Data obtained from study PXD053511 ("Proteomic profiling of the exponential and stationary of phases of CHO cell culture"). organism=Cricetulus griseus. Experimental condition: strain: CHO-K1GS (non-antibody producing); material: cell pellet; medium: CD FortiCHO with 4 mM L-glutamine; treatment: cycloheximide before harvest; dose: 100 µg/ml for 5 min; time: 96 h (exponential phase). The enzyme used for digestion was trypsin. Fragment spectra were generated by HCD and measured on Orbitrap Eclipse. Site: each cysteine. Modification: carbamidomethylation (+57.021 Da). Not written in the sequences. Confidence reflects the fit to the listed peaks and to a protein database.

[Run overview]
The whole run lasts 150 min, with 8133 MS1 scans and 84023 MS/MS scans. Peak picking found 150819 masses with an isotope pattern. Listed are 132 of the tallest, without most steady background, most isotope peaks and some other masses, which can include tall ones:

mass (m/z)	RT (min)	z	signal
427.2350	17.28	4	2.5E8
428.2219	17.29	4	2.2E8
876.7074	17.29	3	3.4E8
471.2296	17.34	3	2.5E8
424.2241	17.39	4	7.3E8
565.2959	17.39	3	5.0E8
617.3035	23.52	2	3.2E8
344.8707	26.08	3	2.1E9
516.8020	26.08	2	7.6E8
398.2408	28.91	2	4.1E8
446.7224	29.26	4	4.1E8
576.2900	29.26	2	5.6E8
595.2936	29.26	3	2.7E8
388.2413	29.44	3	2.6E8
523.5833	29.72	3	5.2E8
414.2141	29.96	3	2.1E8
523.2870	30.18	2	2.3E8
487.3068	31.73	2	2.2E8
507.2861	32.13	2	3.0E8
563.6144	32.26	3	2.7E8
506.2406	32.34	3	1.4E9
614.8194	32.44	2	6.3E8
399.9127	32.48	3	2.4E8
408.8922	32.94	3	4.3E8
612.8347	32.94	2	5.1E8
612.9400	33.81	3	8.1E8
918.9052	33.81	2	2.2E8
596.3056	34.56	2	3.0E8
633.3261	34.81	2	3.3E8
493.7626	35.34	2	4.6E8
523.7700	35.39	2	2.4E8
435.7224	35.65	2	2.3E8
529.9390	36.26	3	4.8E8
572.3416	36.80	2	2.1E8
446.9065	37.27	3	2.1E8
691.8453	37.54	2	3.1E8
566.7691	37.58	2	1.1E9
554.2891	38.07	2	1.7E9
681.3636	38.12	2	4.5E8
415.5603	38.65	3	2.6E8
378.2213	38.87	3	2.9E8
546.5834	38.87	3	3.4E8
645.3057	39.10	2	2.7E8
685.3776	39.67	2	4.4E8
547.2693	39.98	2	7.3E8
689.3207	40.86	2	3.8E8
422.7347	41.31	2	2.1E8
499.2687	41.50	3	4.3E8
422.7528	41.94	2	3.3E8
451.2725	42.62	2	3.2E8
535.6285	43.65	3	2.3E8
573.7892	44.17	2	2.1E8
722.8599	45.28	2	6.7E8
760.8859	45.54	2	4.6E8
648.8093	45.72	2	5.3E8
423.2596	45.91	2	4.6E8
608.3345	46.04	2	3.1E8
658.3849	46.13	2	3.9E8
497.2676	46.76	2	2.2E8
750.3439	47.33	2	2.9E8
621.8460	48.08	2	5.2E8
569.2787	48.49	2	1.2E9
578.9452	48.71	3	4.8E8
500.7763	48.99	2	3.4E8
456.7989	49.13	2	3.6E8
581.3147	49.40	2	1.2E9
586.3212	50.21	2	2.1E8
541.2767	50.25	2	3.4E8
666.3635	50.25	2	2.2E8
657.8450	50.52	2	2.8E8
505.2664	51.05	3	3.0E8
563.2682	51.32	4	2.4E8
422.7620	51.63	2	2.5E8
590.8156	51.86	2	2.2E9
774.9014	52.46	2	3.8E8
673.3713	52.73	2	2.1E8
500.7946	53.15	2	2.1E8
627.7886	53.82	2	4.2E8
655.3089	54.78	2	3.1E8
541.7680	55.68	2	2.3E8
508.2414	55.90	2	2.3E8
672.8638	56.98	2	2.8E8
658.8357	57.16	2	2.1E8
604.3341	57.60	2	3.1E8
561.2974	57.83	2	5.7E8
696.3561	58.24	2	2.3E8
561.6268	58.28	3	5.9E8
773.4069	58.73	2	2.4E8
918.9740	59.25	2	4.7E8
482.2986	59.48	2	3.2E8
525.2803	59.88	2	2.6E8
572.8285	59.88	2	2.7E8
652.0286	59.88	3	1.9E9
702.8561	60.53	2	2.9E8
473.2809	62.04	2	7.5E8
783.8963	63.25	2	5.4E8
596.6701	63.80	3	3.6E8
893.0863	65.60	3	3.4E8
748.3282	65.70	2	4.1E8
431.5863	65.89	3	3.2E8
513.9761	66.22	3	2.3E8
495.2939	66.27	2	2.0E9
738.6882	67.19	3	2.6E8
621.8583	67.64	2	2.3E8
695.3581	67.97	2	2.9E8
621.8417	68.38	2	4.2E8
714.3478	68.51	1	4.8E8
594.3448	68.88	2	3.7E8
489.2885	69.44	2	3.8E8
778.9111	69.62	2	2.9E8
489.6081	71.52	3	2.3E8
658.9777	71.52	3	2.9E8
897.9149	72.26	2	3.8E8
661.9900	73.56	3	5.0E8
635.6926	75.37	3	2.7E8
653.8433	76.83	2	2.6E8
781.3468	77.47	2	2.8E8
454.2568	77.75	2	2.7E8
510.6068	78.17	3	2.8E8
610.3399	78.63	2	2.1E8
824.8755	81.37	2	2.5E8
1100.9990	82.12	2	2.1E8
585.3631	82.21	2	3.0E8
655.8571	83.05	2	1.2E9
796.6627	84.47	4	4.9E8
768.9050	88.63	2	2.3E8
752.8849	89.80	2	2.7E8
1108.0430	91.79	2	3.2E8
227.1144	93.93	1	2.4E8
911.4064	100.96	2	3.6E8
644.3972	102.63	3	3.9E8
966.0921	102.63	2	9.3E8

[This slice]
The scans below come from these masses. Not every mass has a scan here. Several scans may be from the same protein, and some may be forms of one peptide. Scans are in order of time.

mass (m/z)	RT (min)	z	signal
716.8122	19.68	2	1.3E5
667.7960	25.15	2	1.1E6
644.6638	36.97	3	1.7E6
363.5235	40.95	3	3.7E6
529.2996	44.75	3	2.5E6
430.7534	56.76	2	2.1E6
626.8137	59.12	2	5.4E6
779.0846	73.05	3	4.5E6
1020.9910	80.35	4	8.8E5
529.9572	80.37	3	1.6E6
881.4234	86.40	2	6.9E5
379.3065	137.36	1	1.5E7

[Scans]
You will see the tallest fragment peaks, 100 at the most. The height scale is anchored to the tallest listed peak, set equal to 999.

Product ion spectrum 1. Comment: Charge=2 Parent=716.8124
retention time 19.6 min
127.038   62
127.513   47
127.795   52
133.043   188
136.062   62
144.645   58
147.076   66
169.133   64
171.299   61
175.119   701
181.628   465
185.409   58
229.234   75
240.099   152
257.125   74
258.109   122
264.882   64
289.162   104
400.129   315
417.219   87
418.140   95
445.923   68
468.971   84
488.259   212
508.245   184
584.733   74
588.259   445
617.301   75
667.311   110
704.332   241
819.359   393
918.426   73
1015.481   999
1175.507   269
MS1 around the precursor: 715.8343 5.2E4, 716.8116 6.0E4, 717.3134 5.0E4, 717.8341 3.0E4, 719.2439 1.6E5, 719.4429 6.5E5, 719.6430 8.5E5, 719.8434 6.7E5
Ion assignments:
175.12 y1 +R
289.16 y2 +N
417.22 y3 +Q
488.26 y4 +A
617.30 y5 +E
704.33 y6 +S
819.36 y7 +D
918.43 y8 +V
1015.48 y9 +P
508.25 y9^2+
1175.51 y10 +C
588.26 y10^2+
258.11 b2 +EQ
418.14 b3 +C
240.10 b2-H2O
400.13 b3-H2O
133.04 C(cam) immonium
First choice: EQCPVDSEAQNR [99%]

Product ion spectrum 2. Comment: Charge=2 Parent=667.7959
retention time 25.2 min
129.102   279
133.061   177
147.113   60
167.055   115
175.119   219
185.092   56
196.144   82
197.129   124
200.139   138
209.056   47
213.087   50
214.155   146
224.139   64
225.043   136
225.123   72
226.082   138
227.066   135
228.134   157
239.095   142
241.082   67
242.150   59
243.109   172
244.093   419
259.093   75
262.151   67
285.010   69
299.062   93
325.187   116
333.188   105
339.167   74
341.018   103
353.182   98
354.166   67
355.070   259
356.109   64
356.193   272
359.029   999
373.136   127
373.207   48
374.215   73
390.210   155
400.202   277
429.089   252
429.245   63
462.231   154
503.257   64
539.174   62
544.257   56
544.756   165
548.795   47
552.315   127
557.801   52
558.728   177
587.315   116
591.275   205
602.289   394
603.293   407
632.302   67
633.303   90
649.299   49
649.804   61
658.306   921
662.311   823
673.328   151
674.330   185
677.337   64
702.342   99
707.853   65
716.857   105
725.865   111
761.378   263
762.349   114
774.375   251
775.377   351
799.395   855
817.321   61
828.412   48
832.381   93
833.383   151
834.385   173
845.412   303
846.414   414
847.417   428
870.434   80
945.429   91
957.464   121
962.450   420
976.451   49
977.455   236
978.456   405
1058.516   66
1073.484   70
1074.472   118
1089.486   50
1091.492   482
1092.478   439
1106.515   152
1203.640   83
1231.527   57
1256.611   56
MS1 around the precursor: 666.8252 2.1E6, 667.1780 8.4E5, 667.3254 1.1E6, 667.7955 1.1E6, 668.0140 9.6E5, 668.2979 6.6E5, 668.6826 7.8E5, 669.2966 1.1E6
Ion assignments:
175.12 y1 +R
262.15 y2 +S
333.19 y3 +A
462.23 y4 +E
591.28 y5 +E
662.31 y6 +A
761.38 y7 +V
962.45 y9 +NS
1091.49 y10 +E
244.09 b2 +DQ
373.14 b3 +E
945.43 y9-NH3
1073.48 y10-H2O
1074.47 y10-NH3
226.08 b2-H2O
227.07 b2-NH3
356.11 b3-NH3
First choice: DQENSVAEEASR [99%]
Apparently also in the isolation window: INQMATAPDSQR, 2+, precursor 666.32. Ions: b2 228.13, b3 356.19, y3 390.21, y5 602.29, y6 673.33, y7 774.38, y8 845.41, y9 976.45

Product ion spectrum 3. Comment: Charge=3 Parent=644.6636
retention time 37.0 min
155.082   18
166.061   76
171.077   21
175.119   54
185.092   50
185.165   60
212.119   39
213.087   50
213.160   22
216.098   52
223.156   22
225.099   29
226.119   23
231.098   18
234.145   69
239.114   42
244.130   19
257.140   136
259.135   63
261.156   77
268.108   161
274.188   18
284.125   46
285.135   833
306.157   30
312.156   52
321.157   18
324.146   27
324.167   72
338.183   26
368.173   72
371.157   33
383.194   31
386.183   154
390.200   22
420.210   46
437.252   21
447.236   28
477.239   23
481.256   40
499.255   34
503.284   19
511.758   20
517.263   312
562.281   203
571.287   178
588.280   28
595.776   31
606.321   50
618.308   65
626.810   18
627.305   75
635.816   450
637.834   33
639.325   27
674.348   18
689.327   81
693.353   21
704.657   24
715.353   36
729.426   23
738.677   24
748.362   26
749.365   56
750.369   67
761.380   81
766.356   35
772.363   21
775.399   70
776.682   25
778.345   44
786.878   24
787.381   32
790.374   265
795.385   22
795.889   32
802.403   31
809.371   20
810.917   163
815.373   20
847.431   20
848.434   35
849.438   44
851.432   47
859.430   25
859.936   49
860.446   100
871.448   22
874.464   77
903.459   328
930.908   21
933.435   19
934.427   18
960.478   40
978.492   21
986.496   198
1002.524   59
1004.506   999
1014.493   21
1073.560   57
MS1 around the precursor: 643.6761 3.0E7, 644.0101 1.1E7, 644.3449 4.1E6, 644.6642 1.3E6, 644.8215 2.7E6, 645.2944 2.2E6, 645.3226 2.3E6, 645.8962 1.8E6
Ion assignments:
261.16 y2 +NK
390.20 y3 +E
503.28 y4 +L
637.83 y10^2+
775.40 y12^2+ +FQ
810.92 y13^2+ +A
860.45 y14^2+ +V
606.32 y15^3+ +P
213.09 b2 +DP
312.16 b3 +V
383.19 b4 +A
795.39 b7 +FQH
715.35 b12^2+
244.13 y2-NH3
693.35 y11-NH3^2+
802.40 y13-NH3^2+
185.09 a2
First choice: DPVAFQHQHQQLLENK [90%]
Apparently also in the isolation window: FHTITTSYYR, 2+, precursor 644.82. Ions: y1 175.12, b2 285.14, y2 338.18, b3 386.18, y4 588.28, y5 689.33, y6 790.37, y7 903.46, y8 1004.51

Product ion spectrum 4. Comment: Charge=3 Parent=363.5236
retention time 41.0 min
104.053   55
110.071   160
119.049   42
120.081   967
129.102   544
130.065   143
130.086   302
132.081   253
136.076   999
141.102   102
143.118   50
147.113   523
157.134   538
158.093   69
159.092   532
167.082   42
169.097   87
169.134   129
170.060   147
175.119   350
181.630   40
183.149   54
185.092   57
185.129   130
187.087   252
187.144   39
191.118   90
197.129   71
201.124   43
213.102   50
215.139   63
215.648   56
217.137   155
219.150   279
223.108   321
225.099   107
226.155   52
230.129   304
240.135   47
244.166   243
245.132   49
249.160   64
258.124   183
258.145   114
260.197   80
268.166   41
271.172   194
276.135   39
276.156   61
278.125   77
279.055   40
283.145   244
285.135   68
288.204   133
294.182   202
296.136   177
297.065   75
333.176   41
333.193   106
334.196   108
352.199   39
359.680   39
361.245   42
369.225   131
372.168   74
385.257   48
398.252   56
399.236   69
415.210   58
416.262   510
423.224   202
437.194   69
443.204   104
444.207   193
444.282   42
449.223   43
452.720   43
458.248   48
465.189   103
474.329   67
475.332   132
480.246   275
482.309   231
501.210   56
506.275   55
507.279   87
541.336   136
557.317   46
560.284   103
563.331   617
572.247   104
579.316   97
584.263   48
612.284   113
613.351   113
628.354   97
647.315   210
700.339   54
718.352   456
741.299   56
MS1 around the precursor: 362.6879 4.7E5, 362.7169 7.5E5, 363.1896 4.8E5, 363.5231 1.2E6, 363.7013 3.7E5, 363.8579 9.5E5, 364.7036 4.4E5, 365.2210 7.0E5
Ion assignments:
147.11 y1 +K
276.16 y2 +E
423.22 y3 +F
560.28 y4 +H
647.32 y5 +S
718.35 y6 +A
359.68 y6^2+
452.72 y7^2+ +W
185.13 b2 +LA
129.10 y1-H2O
130.09 y1-NH3
258.15 y2-H2O
700.34 y6-H2O
444.21 y7-NH3^2+
157.13 a2
278.13 int ASH-H2O
296.14 int ASH
372.17 int SHF
443.20 int ASHF
501.21 int SHFE
110.07 H immonium
120.08 F immonium
159.09 W immonium
First choice: LAWASHFEK [99%]

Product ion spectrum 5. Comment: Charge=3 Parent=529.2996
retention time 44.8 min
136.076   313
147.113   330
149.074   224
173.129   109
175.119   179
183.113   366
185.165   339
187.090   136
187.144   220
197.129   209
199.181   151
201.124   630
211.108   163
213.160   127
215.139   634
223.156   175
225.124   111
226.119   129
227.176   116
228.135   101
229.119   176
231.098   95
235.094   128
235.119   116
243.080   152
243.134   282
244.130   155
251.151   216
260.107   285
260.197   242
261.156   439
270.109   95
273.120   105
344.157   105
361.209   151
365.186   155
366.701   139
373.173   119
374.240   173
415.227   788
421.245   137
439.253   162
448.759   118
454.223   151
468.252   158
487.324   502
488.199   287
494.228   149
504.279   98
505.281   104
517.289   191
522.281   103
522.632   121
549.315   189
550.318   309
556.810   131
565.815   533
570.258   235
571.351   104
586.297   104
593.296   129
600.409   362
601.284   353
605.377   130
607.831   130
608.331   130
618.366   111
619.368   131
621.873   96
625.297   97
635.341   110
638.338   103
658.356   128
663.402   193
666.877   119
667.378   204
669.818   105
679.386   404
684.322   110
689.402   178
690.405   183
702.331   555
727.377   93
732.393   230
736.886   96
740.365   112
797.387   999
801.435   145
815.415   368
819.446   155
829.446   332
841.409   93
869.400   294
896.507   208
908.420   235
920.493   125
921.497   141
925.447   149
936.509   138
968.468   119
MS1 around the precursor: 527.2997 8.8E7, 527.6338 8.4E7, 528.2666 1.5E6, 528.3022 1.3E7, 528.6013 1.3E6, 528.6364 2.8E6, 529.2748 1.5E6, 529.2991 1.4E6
Ion assignments:
147.11 y1 +K
261.16 y2 +N
374.24 y3 +I
487.32 y4 +L
600.41 y5 +I
571.35 y10^2+
621.87 y11^2+ +T
679.39 y12^2+ +D
229.12 b2 +EV
244.13 y2-NH3
211.11 b2-H2O
869.40 b8-H2O
968.47 b9-H2O
201.12 a2
First choice: EVDTAKENVILINK [99%]

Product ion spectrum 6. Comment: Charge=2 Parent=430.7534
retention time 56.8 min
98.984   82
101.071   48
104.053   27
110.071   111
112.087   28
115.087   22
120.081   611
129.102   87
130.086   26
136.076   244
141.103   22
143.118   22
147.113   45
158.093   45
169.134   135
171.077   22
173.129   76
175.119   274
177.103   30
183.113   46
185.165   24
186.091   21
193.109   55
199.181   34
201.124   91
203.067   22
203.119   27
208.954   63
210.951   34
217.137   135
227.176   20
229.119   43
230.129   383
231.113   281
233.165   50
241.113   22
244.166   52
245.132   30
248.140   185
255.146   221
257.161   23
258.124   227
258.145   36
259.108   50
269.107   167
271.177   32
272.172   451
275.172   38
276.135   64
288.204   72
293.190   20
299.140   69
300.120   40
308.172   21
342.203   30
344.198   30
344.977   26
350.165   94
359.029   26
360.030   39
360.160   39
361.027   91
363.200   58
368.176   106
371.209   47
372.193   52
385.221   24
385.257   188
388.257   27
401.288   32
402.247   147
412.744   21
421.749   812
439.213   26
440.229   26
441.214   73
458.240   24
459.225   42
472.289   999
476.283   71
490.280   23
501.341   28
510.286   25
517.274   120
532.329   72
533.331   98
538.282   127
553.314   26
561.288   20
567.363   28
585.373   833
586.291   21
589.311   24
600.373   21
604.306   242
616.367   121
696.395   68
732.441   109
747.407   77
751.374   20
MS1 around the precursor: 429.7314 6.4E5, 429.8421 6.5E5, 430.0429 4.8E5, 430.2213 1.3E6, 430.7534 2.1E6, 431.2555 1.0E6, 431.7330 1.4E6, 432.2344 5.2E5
Ion assignments:
175.12 y1 +R
272.17 y2 +P
385.26 y3 +I
472.29 y4 +S
585.37 y5 +L
293.19 y5^2+
732.44 y6 +F
276.14 b2 +QF
158.09 y1-NH3
255.15 y2-NH3
567.36 y5-H2O
258.12 b2-H2O
259.11 b2-NH3
371.21 b3-H2O
372.19 b3-NH3
458.24 b4-H2O
459.23 b4-NH3
101.07 a1
248.14 a2
421.75 precursor-H2O^2+
173.13 int LS-CO
183.11 int LS-H2O
201.12 int LS
112.09 R-NH3 immonium
120.08 F immonium
First choice: QFLSIPR [99%]

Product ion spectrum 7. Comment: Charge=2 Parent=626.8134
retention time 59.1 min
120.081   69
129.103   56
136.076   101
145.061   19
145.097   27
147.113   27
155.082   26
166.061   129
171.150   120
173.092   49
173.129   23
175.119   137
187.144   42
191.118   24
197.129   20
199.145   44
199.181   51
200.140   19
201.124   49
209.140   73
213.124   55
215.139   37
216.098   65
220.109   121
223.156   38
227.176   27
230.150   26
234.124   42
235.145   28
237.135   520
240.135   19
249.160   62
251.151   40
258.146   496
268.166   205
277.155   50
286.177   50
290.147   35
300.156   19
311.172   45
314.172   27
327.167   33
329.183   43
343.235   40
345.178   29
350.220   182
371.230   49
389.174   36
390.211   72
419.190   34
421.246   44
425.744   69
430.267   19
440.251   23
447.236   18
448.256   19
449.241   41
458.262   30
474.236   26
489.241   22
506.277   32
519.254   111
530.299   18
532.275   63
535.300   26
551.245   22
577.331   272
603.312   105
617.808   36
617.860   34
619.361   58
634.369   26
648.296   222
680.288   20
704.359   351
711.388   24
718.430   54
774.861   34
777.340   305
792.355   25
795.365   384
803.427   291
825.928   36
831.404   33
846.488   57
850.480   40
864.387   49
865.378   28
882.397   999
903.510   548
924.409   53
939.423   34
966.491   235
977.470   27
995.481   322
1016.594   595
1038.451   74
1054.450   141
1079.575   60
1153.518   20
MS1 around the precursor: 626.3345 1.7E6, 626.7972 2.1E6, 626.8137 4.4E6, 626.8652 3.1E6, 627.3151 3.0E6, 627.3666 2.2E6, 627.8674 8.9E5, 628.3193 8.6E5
Ion assignments:
175.12 y1 +R
390.21 y3 +SQ
519.25 y4 +E
648.30 y5 +E
795.37 y6 +F
882.40 y7 +S
995.48 y8 +L
145.06 b2 +SG
258.15 b3 +L
371.23 b4 +L
458.26 b5 +S
864.39 y7-H2O
865.38 y7-NH3
977.47 y8-H2O
489.24 y8-H2O^2+
240.14 b3-H2O
440.25 b5-H2O
230.15 a3
343.24 a4
430.27 a5
617.81 precursor-H2O^2+
120.08 F immonium
First choice: SGLLSFEESQR [99%]
Apparently also in the isolation window: ATLYVTAIEDR, 2+, precursor 626.33. Ions: b2 173.09, b3 286.18, y2 290.15, y3 419.19, b4 449.24, y4 532.28, y5 603.31, y6 704.36, y7 803.43, y8 966.49, y9 1079.58

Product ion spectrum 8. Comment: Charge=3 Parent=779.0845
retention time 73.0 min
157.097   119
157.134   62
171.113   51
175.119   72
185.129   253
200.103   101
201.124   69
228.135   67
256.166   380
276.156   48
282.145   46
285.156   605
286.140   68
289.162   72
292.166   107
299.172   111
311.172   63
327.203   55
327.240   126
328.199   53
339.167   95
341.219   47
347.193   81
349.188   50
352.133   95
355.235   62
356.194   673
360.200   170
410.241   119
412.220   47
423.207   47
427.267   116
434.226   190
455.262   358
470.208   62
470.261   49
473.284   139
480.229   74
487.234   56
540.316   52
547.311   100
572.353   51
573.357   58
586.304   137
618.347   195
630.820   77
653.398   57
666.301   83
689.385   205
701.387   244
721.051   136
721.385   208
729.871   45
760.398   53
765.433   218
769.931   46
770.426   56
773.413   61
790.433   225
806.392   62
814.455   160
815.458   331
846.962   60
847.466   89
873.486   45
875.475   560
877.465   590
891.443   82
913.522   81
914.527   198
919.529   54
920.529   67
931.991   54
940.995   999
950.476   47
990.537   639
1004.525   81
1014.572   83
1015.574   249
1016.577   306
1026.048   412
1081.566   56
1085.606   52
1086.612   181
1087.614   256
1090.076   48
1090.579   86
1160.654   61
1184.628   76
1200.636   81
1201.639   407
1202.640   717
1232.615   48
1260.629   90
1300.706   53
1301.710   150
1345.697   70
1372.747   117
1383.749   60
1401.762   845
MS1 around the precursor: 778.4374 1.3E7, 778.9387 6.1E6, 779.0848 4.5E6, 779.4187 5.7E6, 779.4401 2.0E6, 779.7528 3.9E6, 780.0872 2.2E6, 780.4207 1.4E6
Ion assignments:
276.16 y2 +EK
347.19 y3 +A
434.23 y4 +S
547.31 y5 +L
618.35 y6 +A
689.39 y7 +A
790.43 y8 +T
877.47 y9 +S
1160.65 y12 +GLL
1401.76 y15 +PGS
701.39 y15^2+
765.43 y16^2+ +K
846.96 y17^2+ +Y
875.48 y18^2+ +G
941.00 y19^2+ +M
1026.05 y21^2+ +AV
1090.08 y22^2+ +Q
157.10 b2 +GV
285.16 b3 +Q
356.19 b4 +A
455.26 b5 +V
586.30 b6 +M
806.39 b8 +GY
1232.62 b13
1345.70 b14 +L
773.41 b16^2+ +LS
1086.61 y11-NH3
1383.75 y15-H2O
931.99 y19-H2O^2+
1081.57 y22-NH3^2+
339.17 b4-NH3
721.39 b15-NH3^2+
328.20 a4
427.27 a5
171.11 int AV
200.10 int QA
201.12 int LS
228.14 int VQ
292.17 int YK
299.17 int VQA
349.19 int GYK
352.13 int MGY
412.22 int PGSGL
480.23 int MGYK
847.47 y17^2+ M+1
1090.58 y22^2+ M+1
First choice: GVQAVMGYKPGSGLLSTAALSAEK [99%]
Apparently also in the isolation window: LAAVDATVNQVLANR, 2+, precursor 777.94. Ions: y1 175.12, b2 185.13, b3 256.17, y2 289.16, b4 355.24, y3 360.20, b5 470.26, y4 473.28, y5 572.35, y7 814.46, y8 913.52, y9 1014.57, y10 1085.61, y11 1200.64

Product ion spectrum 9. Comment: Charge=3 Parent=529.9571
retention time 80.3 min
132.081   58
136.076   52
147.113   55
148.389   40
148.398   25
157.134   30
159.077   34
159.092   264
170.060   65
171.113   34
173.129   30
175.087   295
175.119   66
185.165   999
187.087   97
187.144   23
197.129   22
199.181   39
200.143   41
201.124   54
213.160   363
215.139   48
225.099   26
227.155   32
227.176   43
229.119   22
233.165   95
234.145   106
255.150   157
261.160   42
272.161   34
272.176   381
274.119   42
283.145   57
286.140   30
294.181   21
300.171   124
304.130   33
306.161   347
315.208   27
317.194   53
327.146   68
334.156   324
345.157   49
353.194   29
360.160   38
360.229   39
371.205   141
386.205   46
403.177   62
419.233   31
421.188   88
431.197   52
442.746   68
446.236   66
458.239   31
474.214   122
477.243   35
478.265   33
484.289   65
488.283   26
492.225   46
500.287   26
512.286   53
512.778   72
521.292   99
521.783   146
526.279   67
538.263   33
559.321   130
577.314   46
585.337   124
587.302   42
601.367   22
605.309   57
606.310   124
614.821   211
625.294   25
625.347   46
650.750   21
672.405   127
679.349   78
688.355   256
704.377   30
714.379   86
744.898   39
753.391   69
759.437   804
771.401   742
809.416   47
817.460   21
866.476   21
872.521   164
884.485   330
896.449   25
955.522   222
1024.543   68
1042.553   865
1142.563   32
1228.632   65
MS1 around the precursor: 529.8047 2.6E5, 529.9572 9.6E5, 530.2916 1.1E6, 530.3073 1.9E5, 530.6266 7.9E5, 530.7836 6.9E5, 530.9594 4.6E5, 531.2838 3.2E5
Ion assignments:
147.11 y1 +K
234.15 y2 +S
371.21 y3 +H
484.29 y4 +L
585.34 y5 +T
714.38 y6 +E
771.40 y7 +G
386.21 y7^2+
884.49 y8 +L
442.75 y8^2+
955.52 y9 +A
478.27 y9^2+
1042.55 y10 +S
521.78 y10^2+
1228.63 y11 +W
614.82 y11^2+
688.36 y12^2+ +F
744.90 y13^2+ +I
213.16 b2 +VI
360.23 b3 +F
704.38 b6 +WSA
817.46 b7 +L
353.19 y3-H2O
753.39 y7-H2O
866.48 y8-H2O
1024.54 y10-H2O
512.78 y10-H2O^2+
606.31 y11-NH3^2+
679.35 y12-H2O^2+
185.17 a2
159.08 int SA
171.11 int LG
187.14 int TL-CO
197.13 int TL-H2O
215.14 int TL
225.10 int HS
233.17 int IF-CO
261.16 int IF
272.16 int SAL
274.12 int WS
306.16 int FW-CO
327.15 int WSA-H2O
334.16 int FW
345.16 int WSA
403.18 int FWS-H2O
421.19 int FWS
458.24 int WSAL
492.23 int FWSA
159.09 W immonium
First choice: VIFWSALGETLHSK [99%]

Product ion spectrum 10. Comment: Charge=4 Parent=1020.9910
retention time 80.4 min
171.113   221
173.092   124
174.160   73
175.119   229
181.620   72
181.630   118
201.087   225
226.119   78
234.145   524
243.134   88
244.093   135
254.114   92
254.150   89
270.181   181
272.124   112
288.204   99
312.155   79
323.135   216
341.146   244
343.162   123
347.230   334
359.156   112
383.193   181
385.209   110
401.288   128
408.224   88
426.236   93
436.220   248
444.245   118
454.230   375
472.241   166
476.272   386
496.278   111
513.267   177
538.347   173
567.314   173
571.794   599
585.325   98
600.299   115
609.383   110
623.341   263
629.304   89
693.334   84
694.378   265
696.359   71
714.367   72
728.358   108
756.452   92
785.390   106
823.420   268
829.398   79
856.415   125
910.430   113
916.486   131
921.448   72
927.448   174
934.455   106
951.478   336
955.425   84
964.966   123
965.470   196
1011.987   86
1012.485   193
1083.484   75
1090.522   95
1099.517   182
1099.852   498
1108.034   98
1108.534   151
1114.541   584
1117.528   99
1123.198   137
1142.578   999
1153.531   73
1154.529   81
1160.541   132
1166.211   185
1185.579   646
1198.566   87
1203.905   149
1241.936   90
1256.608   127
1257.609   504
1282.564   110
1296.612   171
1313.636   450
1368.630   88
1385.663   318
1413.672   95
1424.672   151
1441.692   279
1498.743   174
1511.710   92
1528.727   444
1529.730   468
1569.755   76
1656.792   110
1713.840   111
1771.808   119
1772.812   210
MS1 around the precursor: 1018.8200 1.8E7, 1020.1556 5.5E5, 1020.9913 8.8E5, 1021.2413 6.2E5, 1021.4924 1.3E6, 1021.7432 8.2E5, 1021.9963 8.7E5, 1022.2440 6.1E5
Ion assignments:
175.12 y1 +R
288.20 y2 +L
401.29 y3 +L
538.35 y4 +H
609.38 y5 +A
756.45 y6 +F
916.49 y7 +C
1142.58 y9 +PE
571.79 y9^2+
1257.61 y10 +D
629.30 y10^2+
1385.66 y11 +Q
693.33 y11^2+
1498.74 y12 +L
1713.84 y15 +GSA
921.45 y16^2+ +Q
964.97 y17^2+ +S
1108.03 y20^2+ +GTQ
1099.52 y30^3+
1123.20 y31^3+ +A
1166.21 y32^3+ +E
1203.91 y33^3+ +L
201.09 b2 +EA
272.12 b3 +A
359.16 b4 +S
472.24 b5 +L
585.33 b6 +L
714.37 b7 +E
1256.61 b12
1368.63 y11-NH3
1198.57 y22-H2O^2+
254.11 b3-H2O
341.15 b4-H2O
454.23 b5-H2O
567.31 b6-H2O
696.36 b7-H2O
173.09 a2
444.25 a5
965.47 y17^2+ M+1
1099.85 y30^3+ M+1
1108.53 y20^2+ M+1
First choice: EAASLLEAGEERPGEQAQGTQSQGSALQDPECFAHLLR [99%]
Apparently also in the isolation window: GIVDQSQQAYQEAFEISK, 2+, precursor 1021.00. Ions: b2 171.11, y2 234.15, b3 270.18, y3 347.23, b4 385.21, y4 476.27, b5 513.27, b6 600.30, y5 623.34, y6 694.38, b7 728.36, y7 823.42, b8 856.42, b9 927.45, y8 951.48, b10 1090.52, y9 1114.54, y10 1185.58, y11 1313.64, y12 1441.69, y13 1528.73, y14 1656.79, y15 1771.81

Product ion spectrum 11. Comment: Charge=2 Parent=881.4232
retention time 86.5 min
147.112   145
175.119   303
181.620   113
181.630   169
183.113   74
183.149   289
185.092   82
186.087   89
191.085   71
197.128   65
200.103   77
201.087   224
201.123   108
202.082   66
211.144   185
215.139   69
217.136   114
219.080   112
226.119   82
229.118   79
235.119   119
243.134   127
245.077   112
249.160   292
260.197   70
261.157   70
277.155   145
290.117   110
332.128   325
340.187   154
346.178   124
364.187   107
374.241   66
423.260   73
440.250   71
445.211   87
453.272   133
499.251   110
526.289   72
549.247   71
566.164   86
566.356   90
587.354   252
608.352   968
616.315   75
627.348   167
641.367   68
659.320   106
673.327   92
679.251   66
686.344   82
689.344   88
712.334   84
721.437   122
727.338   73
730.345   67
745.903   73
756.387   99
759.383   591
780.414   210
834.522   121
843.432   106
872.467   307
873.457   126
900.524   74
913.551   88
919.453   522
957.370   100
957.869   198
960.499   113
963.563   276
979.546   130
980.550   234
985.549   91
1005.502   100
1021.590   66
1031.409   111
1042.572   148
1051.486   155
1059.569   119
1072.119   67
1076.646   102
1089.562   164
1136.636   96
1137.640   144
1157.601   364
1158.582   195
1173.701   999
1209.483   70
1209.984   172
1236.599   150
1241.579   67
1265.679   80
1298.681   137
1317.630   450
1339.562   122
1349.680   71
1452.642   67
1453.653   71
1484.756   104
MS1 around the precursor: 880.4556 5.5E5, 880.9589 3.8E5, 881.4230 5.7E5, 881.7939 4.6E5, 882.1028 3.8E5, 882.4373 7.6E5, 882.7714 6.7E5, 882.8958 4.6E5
Ion assignments:
175.12 y1 +R
549.25 y4 +DQM
759.38 y6 +PI
872.47 y7 +L
985.55 y8 +I
1042.57 y9 +G
1157.60 y10 +N[+0.9840]
1317.63 y11 +C
659.32 y11^2+
201.09 b2 +AE
332.13 b3 +M
445.21 b4 +I
First choice: AEMICN[+0.9840]GILPIDQMR [99%]

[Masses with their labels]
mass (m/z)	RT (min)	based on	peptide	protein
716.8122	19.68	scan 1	EQCPVDSEAQNR	Lsg1
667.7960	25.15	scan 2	DQENSVAEEASR	Lsg1
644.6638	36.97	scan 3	DPVAFQHQHQQLLENK	Lsg1
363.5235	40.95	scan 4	LAWASHFEK	Lsg1
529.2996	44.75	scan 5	EVDTAKENVILINK	Lsg1
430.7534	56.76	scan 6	QFLSIPR	Lsg1
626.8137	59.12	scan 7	SGLLSFEESQR	Lsg1
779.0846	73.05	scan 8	GVQAVMGYKPGSGLLSTAALSAEK	Lsg1
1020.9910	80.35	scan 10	EAASLLEAGEERPGEQAQGTQSQGSALQDPECFAHLLR	Men1
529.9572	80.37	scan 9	VIFWSALGETLHSK	Lsg1
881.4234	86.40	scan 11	AEMICN[+0.9840]GILPIDQMR	Lsg1
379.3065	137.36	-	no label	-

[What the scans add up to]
- Scans 1, 2, 3, 4, 5, 6, 7, 8, 9 and 11: 10 peptides of Large subunit GTPase 1 homolog (Lsg1, G3GSI7). These scans cover residues 89-99, 109-115, 200-213, 223-231, 236-261, 328-339, 441-455, 544-559 and 598-621 of its 648 residues.